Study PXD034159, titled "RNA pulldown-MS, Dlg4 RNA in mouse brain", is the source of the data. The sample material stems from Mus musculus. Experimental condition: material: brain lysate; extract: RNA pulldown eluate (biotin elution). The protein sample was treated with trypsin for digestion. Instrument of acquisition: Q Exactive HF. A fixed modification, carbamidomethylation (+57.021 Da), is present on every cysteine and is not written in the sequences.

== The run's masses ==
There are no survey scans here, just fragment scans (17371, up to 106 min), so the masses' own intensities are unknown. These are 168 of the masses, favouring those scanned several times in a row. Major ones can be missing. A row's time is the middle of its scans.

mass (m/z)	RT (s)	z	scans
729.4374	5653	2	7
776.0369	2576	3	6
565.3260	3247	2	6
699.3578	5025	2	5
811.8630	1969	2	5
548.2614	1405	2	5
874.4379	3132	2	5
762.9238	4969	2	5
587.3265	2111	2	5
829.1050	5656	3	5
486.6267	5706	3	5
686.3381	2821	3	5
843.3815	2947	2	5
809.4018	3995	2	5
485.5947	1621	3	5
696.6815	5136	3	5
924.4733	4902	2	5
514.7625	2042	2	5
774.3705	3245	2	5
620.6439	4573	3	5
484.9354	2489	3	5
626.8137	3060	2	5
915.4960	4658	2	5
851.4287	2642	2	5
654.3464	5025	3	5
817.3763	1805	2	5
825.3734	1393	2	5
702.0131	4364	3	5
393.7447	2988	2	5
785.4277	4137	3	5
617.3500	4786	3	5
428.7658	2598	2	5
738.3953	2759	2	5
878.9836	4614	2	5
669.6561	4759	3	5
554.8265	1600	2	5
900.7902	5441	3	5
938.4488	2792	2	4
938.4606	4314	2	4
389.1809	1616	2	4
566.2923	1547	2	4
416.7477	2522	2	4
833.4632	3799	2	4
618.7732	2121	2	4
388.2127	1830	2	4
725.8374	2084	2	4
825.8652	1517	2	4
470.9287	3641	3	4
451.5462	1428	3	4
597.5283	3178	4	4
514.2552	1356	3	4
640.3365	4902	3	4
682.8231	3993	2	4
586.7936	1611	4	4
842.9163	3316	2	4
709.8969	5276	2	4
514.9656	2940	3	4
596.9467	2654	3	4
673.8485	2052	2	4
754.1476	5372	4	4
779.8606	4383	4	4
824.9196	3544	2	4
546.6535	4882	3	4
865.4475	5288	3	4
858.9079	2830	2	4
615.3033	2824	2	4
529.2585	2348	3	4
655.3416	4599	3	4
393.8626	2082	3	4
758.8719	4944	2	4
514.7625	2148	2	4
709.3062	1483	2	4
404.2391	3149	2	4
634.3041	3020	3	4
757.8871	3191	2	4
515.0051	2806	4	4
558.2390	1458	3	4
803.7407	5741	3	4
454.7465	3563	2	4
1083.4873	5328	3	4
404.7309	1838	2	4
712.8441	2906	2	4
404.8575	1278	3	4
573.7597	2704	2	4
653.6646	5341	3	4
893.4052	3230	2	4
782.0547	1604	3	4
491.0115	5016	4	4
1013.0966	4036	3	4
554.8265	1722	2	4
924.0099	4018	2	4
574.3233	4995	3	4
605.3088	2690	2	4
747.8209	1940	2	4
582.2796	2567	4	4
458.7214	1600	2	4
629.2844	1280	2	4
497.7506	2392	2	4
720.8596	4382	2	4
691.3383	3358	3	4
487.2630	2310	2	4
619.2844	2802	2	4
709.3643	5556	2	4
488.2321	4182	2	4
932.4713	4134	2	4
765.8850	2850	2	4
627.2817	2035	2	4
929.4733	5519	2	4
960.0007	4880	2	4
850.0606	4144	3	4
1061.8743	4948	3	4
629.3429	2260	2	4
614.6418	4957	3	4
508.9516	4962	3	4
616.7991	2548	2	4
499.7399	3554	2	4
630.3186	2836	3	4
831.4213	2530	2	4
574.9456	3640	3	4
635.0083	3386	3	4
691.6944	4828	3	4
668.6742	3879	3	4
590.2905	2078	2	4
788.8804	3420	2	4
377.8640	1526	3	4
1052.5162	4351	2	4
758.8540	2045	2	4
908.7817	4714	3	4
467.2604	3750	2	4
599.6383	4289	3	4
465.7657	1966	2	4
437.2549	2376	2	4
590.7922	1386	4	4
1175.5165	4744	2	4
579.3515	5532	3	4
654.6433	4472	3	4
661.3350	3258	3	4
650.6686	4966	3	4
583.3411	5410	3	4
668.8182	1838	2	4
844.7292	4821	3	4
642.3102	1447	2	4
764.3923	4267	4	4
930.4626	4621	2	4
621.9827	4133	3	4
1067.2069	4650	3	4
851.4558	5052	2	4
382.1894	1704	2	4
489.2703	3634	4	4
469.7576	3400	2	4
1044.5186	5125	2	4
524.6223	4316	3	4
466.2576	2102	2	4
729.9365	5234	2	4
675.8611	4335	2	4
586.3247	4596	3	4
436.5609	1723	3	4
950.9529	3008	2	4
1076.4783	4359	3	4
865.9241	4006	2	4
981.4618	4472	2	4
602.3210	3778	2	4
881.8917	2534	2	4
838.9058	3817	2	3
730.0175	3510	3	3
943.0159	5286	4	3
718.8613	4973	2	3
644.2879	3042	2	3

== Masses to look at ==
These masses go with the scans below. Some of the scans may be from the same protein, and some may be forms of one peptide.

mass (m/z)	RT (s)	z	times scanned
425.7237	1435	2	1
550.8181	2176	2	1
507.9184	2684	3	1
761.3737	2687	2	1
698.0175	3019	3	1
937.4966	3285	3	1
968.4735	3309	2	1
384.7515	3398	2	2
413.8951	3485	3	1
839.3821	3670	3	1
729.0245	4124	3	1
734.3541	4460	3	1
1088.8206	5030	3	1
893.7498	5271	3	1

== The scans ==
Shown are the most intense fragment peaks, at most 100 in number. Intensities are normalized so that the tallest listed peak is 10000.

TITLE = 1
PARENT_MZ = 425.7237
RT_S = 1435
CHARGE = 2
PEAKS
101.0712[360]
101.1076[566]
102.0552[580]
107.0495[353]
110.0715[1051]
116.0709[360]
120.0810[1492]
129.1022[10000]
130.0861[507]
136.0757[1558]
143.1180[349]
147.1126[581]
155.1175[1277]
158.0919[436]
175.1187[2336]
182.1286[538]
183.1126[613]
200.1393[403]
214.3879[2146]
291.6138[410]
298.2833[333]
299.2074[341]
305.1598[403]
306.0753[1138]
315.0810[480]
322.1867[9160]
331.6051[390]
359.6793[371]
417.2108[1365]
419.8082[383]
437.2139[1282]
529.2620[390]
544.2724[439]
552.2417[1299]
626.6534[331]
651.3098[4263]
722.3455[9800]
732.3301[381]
Peak annotations: 175.12 = y1 +R, 322.19 = y2 +F, 437.21 = y3 +D, 552.24 = y4 +D, 651.31 = y5 +V, 722.35 = y6 +A, 200.14 = b2 +KA, 299.21 = b3 +V, 529.26 = b5 +DD, 158.09 = y1-NH3, 305.16 = y2-NH3, 182.13 = b2-H2O, 183.11 = b2-NH3, 101.11 = a1, 417.21 = precursor-NH3++, 120.08 = imm(F)
Candidate sequences:
1. KAVDDFR (0.99)
From: V-type proton ATPase subunit C 1 (Atp6v1c1, Q9Z1G3)

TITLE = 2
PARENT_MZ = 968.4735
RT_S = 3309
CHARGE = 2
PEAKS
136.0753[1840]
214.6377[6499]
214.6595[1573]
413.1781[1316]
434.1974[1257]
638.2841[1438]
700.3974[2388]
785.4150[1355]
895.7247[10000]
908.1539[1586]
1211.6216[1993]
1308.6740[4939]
Peak annotations: 700.40 = y6, 1211.62 = y11, 1308.67 = y12 +P
Candidate sequences:
1. GNPASSNPPAEVDPDTVLR (0.60)
From: Polymerase delta-interacting protein 3 (Poldip3, Q8BG81), if the peptide is right

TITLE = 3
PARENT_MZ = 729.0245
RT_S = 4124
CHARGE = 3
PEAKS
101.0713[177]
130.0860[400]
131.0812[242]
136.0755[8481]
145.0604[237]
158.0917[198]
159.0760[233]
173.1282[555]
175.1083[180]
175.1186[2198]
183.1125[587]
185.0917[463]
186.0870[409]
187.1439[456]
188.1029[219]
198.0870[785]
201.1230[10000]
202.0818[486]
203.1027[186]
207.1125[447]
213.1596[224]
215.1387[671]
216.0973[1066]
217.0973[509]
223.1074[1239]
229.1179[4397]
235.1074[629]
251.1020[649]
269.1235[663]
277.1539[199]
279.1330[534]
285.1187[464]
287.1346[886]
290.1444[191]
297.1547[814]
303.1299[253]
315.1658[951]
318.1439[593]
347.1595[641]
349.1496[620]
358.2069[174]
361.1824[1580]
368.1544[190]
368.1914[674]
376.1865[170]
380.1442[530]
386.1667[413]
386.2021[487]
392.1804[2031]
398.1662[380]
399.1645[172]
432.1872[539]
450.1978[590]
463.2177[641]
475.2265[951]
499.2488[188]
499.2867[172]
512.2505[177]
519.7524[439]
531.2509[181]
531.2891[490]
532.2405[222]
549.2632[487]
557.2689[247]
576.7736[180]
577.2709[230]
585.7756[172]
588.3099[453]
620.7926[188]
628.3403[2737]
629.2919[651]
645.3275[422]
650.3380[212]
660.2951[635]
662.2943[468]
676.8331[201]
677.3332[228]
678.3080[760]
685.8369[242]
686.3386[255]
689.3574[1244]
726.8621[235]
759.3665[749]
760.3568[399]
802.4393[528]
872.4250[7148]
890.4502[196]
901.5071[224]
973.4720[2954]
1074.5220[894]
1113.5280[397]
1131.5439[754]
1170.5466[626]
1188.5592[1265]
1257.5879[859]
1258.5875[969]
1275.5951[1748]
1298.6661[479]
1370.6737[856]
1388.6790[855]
Peak annotations: 175.12 = y1 +R, 290.14 = y2 +D, 361.18 = y3 +A, 531.29 = y5 +GI, 628.34 = y6 +P, 512.25 = y9++ +TMY, 229.12 = b2 +DL, 376.19 = b3 +F, 158.09 = y1-NH3, 201.12 = a2, 202.08 = SGG internal, 269.12 = ANT-H2O internal, 287.13 = ANT internal, 297.15 = NTV-H2O internal, 303.13 = GGST internal, 315.17 = NTV internal, 318.14 = YPG internal, 386.20 = ANTV internal, 136.08 = imm(Y)
Candidate sequences:
1. DLFANTVLSGGSTMYPGIADR (0.90)
From: Beta-actin-like protein 2 (Actbl2, Q8BFZ3)

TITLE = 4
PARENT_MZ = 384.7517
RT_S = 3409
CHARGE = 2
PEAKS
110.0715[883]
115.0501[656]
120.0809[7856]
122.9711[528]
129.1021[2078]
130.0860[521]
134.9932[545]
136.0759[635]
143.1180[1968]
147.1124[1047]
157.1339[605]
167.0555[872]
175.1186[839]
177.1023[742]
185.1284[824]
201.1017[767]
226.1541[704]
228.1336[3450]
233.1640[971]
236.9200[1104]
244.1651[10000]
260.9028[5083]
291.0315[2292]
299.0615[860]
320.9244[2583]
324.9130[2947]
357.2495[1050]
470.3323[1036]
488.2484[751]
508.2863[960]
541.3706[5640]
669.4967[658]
Peak annotations: 147.11 = y1 +K, 244.17 = y2 +P, 357.25 = y3 +L, 470.33 = y4 +L, 541.37 = y5 +A, 115.05 = b2 +GG, 228.13 = b3 +L, 129.10 = y1-H2O, 130.09 = y1-NH3, 226.15 = y2-H2O
Candidate sequences:
1. GGLALLPK (0.99)
From: Capping protein inhibiting regulator of actin like (Cracdl, E9Q3M9)

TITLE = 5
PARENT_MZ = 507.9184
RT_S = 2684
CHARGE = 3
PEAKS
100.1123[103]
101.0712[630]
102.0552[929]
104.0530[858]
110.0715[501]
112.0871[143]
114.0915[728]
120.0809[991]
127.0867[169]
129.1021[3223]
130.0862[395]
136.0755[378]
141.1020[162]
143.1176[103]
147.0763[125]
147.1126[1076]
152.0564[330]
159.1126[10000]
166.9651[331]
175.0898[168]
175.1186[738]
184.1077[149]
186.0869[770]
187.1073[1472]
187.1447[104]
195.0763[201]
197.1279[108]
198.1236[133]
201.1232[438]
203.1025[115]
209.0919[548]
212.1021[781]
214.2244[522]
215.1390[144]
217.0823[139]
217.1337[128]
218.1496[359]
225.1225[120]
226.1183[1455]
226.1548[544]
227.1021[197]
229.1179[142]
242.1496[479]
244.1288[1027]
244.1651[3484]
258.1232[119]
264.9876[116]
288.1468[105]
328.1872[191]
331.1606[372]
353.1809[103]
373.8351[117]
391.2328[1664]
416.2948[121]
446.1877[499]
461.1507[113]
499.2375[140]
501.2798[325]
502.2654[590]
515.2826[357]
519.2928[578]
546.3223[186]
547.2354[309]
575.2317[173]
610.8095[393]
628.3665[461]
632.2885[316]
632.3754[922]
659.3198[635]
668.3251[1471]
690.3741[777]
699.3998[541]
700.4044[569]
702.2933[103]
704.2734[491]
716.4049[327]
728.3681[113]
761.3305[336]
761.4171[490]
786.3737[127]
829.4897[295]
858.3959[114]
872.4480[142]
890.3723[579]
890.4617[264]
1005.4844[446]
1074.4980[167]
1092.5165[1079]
Peak annotations: 147.11 = y1 +K, 244.17 = y2 +P, 391.23 = y3 +F, 519.29 = y4 +Q, 632.38 = y5 +L, 761.42 = y6 +E, 890.46 = y7 +E, 1005.48 = y8 +D, 1092.52 = y9 +S, 610.81 = y10++ +K, 668.33 = y11++ +D, 187.11 = b2 +SV, 632.29 = b6, 761.33 = b7 +E, 890.37 = b8 +E, 129.10 = y1-H2O, 130.09 = y1-NH3, 226.15 = y2-H2O, 501.28 = y4-H2O, 502.27 = y4-NH3, 872.45 = y7-H2O, 659.32 = y11-H2O++, 159.11 = a2, 242.15 = LQ internal, 244.13 = DK internal, 331.16 = DKS internal, 446.19 = DKSD internal, 461.15 = SDEE internal, 101.07 = imm(Q), 102.06 = imm(E), 120.08 = imm(F)
Candidate sequences:
1. SVDKSDEELQFPK (0.99)
From: Protein spire homolog 1 (Spire1, Q52KF3)

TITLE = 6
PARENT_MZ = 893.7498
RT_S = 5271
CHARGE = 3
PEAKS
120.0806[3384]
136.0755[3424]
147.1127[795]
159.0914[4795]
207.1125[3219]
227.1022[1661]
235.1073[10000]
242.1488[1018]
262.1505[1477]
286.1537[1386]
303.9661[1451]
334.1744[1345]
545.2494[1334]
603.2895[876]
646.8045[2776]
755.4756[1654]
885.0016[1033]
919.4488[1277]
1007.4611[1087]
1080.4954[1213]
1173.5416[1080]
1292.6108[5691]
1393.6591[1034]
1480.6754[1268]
Peak annotations: 147.11 = y1 +K, 545.25 = y4 +CHT, 919.45 = y7 +FQV, 1292.61 = y10 +PEF, 646.80 = y10++, 1393.66 = y11 +T, 1480.68 = y12 +S, 1080.50 = y19++, 1173.54 = y20++ +W, 235.11 = b2 +YA, 334.17 = b3 +V, 207.11 = a2, 227.10 = PE internal, 286.15 = VW internal, 120.08 = imm(F), 136.08 = imm(Y), 159.09 = imm(W)
Candidate sequences:
1. YAVWFGGSM(+15.99)LASTPEFFQVCHTK (0.90)
From: Actin-related protein 3B (Actr3b, Q641P0)

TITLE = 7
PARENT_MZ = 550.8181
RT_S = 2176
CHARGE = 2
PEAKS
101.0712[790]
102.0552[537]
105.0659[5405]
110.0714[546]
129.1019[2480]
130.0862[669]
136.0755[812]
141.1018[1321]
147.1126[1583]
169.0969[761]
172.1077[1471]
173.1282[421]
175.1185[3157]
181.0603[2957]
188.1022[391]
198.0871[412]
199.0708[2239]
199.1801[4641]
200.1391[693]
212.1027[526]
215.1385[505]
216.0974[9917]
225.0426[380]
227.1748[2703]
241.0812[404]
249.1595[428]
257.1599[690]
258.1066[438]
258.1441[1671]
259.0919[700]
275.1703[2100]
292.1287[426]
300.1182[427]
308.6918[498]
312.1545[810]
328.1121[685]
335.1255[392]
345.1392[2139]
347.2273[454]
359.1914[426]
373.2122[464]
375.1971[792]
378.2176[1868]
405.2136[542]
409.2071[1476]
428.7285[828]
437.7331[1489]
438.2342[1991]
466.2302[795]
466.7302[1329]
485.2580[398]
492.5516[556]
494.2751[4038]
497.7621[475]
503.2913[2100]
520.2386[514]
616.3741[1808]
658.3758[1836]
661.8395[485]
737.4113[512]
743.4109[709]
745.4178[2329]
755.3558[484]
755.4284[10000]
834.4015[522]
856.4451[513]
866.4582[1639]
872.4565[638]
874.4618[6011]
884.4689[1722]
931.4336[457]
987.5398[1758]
Peak annotations: 175.12 = y1 +R, 375.20 = y3 +AE, 503.29 = y4 +K, 616.37 = y5 +I, 308.69 = y5++, 745.42 = y6 +E, 373.21 = y6++, 874.46 = y7 +E, 437.73 = y7++, 987.54 = y8 +L, 494.28 = y8++, 227.17 = b2 +IL, 485.26 = b4 +EE, 856.45 = y7-H2O, 428.73 = y7-H2O++, 199.18 = a2, 102.06 = imm(E)
Candidate sequences:
1. ILEEIKAER (0.99)
From: Protein spire homolog 1 (Spire1, Q52KF3)
Further peaks fit a co-eluting peptide: SQEPPVDLSK/2 at m/z 550.28, with 147.11 = y1, 216.10 = b2, 345.14 = b3, 347.23 = y3, 658.38 = y6, 755.43 = y7, 884.47 = y8

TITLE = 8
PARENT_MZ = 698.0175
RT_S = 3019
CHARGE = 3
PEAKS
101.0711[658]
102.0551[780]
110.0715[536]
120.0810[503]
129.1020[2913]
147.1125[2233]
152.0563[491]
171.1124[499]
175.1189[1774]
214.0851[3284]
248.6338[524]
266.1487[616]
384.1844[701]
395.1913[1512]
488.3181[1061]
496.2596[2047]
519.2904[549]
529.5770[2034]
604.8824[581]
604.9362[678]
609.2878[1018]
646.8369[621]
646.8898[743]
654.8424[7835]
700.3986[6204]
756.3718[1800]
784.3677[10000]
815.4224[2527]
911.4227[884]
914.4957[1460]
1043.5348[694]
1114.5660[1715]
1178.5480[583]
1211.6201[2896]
Peak annotations: 175.12 = y1 +R, 488.32 = y4 +TVL, 700.40 = y6 +PD, 815.42 = y7 +D, 914.50 = y8 +V, 1043.53 = y9 +E, 1114.57 = y10 +A, 1211.62 = y11 +P, 654.84 = y12++ +P, 496.26 = b5, 248.63 = b5++, 784.37 = b8 +SSN, 1178.55 = b12, 756.37 = a8, 266.15 = PPA internal, 395.19 = PPAE internal, 609.29 = PPAEVD internal, 102.06 = imm(E)
Candidate sequences:
1. RGNPASSNPPAEVDPDTVLR (0.99)
From: Polymerase delta-interacting protein 3 (Poldip3, Q8BG81)

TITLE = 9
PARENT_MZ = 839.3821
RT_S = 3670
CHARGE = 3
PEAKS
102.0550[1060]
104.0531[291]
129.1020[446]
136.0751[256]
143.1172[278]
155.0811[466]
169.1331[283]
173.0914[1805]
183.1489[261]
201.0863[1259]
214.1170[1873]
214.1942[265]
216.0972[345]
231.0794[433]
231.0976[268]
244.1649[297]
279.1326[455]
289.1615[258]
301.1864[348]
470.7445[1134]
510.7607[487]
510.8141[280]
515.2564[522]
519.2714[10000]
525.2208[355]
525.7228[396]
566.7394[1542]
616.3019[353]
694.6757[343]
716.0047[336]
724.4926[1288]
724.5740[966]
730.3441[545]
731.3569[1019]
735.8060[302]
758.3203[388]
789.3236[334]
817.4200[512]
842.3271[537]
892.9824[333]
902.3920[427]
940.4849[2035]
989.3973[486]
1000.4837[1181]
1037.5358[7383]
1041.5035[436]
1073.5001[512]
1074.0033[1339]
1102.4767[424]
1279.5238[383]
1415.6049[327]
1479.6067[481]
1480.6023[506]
Peak annotations: 289.16 = y2 +NR, 515.26 = y4 +PE, 616.30 = y5 +T, 730.34 = y6 +N, 940.48 = y8 +PL, 470.74 = y8++, 1037.54 = y9 +P, 519.27 = y9++, 201.09 = b2 +AE, 842.33 = b7, 989.40 = b8 +F, 1102.48 = b9 +L, 1479.61 = b12 +M(+15.99)TE, 510.76 = y9-NH3++, 1415.60 = b12-CH4SO, 173.09 = a2, 216.10 = NT internal, 231.10 = TE internal, 789.32 = PEDHYF internal, 102.06 = imm(E), 104.05 = imm(M), 136.08 = imm(Y), 1480.60 = b12 iso1
Candidate sequences:
1. AEPEDHYFLM(+15.99)TEPPLNTPENR (0.99)
From: Actin-related protein 3B (Actr3b, Q641P0)

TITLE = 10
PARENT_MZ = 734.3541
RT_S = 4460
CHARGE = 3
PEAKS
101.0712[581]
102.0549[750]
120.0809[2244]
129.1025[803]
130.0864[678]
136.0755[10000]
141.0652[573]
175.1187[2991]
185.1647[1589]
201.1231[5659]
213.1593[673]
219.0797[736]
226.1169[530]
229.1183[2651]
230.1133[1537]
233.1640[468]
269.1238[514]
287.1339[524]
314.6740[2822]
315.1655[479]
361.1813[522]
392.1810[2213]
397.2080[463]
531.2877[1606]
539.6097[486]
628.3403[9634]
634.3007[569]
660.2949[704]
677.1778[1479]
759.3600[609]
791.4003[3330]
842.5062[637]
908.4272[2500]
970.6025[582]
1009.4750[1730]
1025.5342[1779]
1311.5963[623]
Compared with scan 3, this peptide measures about 15.99 Da heavier. Shared peaks include scan 3's b2, y1, y3, y5 and y6.
Peak annotations: 175.12 = y1 +R, 361.18 = y3 +AD, 531.29 = y5 +GI, 628.34 = y6 +P, 314.67 = y6++, 791.40 = y7 +Y, 229.12 = b2 +DL, 201.12 = a2, 185.16 = VL-CO internal, 213.16 = VL internal, 269.12 = ANT-H2O internal, 287.13 = ANT internal, 315.17 = NTV internal, 120.08 = imm(F), 136.08 = imm(Y)
Candidate sequences:
1. DLFANTVLSGGSTM(+15.99)YPGIADR (0.90)
From: Beta-actin-like protein 2 (Actbl2, Q8BFZ3)

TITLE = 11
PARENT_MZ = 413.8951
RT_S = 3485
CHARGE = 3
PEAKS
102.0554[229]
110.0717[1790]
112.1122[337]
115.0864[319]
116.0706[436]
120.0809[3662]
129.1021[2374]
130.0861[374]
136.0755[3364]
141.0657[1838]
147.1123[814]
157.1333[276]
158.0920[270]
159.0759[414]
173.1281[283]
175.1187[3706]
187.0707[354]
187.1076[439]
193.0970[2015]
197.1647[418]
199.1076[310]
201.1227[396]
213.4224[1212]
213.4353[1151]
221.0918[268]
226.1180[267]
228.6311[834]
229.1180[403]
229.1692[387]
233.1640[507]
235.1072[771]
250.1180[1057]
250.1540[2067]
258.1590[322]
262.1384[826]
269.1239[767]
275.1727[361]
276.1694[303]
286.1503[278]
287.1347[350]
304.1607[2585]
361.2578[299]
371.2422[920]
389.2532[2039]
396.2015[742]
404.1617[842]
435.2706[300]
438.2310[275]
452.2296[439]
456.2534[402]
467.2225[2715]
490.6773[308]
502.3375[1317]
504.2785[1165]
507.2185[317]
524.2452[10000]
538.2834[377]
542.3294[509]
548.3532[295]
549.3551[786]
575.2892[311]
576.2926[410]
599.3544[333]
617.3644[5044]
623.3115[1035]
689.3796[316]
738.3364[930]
Peak annotations: 175.12 = y1 +R, 304.16 = y2 +E, 467.22 = y3 +Y, 524.25 = y4 +G, 623.31 = y5 +V, 738.34 = y6 +D, 276.17 = b2 +KF, 389.25 = b3 +I, 502.34 = b4 +I, 617.36 = b5 +D, 158.09 = y1-NH3, 286.15 = y2-H2O, 287.13 = y2-NH3, 507.22 = y4-NH3, 258.16 = b2-H2O, 371.24 = b3-H2O, 599.35 = b5-H2O, 361.26 = a3, 193.10 = GY-CO internal, 201.12 = ID-CO internal, 221.09 = GY internal, 229.12 = ID internal, 102.06 = imm(E), 120.08 = imm(F), 136.08 = imm(Y)
Candidate sequences:
1. KFIIDVGYER (0.99)
From: Actin-related protein 3B (Actr3b, Q641P0)

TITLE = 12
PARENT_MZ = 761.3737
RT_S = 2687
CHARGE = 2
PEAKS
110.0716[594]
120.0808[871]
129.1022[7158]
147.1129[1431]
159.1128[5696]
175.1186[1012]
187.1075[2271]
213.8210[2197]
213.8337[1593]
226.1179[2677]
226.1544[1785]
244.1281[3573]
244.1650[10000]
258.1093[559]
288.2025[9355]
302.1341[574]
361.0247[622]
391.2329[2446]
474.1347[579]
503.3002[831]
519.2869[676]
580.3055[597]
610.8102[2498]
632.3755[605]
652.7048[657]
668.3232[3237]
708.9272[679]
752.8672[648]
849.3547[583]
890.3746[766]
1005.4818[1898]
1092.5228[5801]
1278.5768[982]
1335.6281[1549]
The same neutral mass as scan 5, in a different charge state and at about the same time. Shared peaks include that scan's y2, y3, y4, y5, y8, y9, y10++ and y11++.
Peak annotations: 147.11 = y1 +K, 244.17 = y2 +P, 391.23 = y3 +F, 519.29 = y4 +Q, 632.38 = y5 +L, 1005.48 = y8 +DEE, 1092.52 = y9 +S, 610.81 = y10++ +K, 1335.63 = y11 +D, 668.32 = y11++, 187.11 = b2 +SV, 302.13 = b3 +D, 890.37 = b8, 1278.58 = b11 +LQF, 129.10 = y1-H2O, 226.15 = y2-H2O, 159.11 = a2, 752.87 = precursor-NH3++, 244.13 = DK internal, 120.08 = imm(F)
Candidate sequences:
1. SVDKSDEELQFPK (0.99)
From: Protein spire homolog 1 (Spire1, Q52KF3)

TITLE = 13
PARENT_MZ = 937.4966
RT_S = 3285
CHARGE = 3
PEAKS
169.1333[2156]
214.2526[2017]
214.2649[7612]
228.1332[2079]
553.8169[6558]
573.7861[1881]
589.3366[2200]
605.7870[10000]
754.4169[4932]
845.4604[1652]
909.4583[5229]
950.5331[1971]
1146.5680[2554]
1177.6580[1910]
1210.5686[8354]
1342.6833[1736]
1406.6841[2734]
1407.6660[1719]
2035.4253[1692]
Peak annotations: 909.46 = y8, 1210.57 = y11 +PGM(+15.99), 605.79 = y11++, 1406.68 = y13 +PV, 754.42 = b9, 950.53 = b11 +PV, 553.82 = b13++ +VG, 1177.66 = b14 +A, 589.34 = b14++, 845.46 = y8-CH4SO, 1146.57 = y11-CH4SO, 573.79 = y11-CH4SO++, 1342.68 = y13-CH4SO, 228.13 = VQ internal
Candidate sequences:
1. KAVQGGAAAPVVGAVQPVPGM(+15.99)PPM(+15.99)PQAPR (0.90)
From: U1 small nuclear ribonucleoprotein A (Snrpa, Q62189)

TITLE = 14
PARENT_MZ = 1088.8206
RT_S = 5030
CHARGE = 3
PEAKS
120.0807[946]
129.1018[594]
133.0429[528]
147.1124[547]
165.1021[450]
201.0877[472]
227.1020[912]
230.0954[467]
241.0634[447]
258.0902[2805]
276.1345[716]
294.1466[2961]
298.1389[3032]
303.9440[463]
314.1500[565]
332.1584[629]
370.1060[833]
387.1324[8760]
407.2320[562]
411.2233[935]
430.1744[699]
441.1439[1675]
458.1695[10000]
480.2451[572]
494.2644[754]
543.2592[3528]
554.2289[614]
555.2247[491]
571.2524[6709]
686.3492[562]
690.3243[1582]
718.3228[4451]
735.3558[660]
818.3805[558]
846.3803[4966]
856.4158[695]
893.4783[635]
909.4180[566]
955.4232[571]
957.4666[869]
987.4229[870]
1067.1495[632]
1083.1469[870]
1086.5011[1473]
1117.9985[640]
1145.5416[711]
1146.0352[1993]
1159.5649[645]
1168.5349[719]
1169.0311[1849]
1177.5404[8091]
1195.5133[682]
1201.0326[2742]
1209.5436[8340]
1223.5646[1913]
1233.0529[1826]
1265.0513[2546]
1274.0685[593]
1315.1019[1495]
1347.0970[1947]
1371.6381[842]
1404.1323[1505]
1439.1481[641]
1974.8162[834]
Peak annotations: none
Candidate sequences: unassigned

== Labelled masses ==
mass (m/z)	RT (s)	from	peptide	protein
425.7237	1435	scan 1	KAVDDFR	Atp6v1c1
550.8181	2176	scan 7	ILEEIKAER	Spire1
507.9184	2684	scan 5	SVDKSDEELQFPK	Spire1
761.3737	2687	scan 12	SVDKSDEELQFPK	Spire1
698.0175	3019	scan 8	RGNPASSNPPAEVDPDTVLR	Poldip3
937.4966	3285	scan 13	KAVQGGAAAPVVGAVQPVPGM(+15.99)PPM(+15.99)PQAPR	Snrpa
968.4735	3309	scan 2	GNPASSNPPAEVDPDTVLR (uncertain)	Poldip3, if the peptide is right
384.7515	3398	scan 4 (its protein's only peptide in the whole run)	GGLALLPK	Cracdl (rests on one peptide)
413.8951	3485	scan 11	KFIIDVGYER	Actr3b
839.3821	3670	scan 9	AEPEDHYFLM(+15.99)TEPPLNTPENR	Actr3b
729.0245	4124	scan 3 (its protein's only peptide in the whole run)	DLFANTVLSGGSTMYPGIADR	Actbl2 (rests on one peptide)
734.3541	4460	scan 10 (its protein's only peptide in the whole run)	DLFANTVLSGGSTM(+15.99)YPGIADR	Actbl2 (rests on one peptide)
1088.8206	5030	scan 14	unknown	-
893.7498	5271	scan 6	YAVWFGGSM(+15.99)LASTPEFFQVCHTK	Actr3b

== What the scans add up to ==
- Scans 5, 7 and 12: 2 peptides of Protein spire homolog 1 (Spire1, Q52KF3). These scans cover residues 215-223 and 520-532 of its 598 residues.
- Scans 6, 9 and 11: 3 peptides of Actin-related protein 3B (Actr3b, Q641P0). These scans cover residues 103-123, 266-275 and 375-397 of its 418 residues.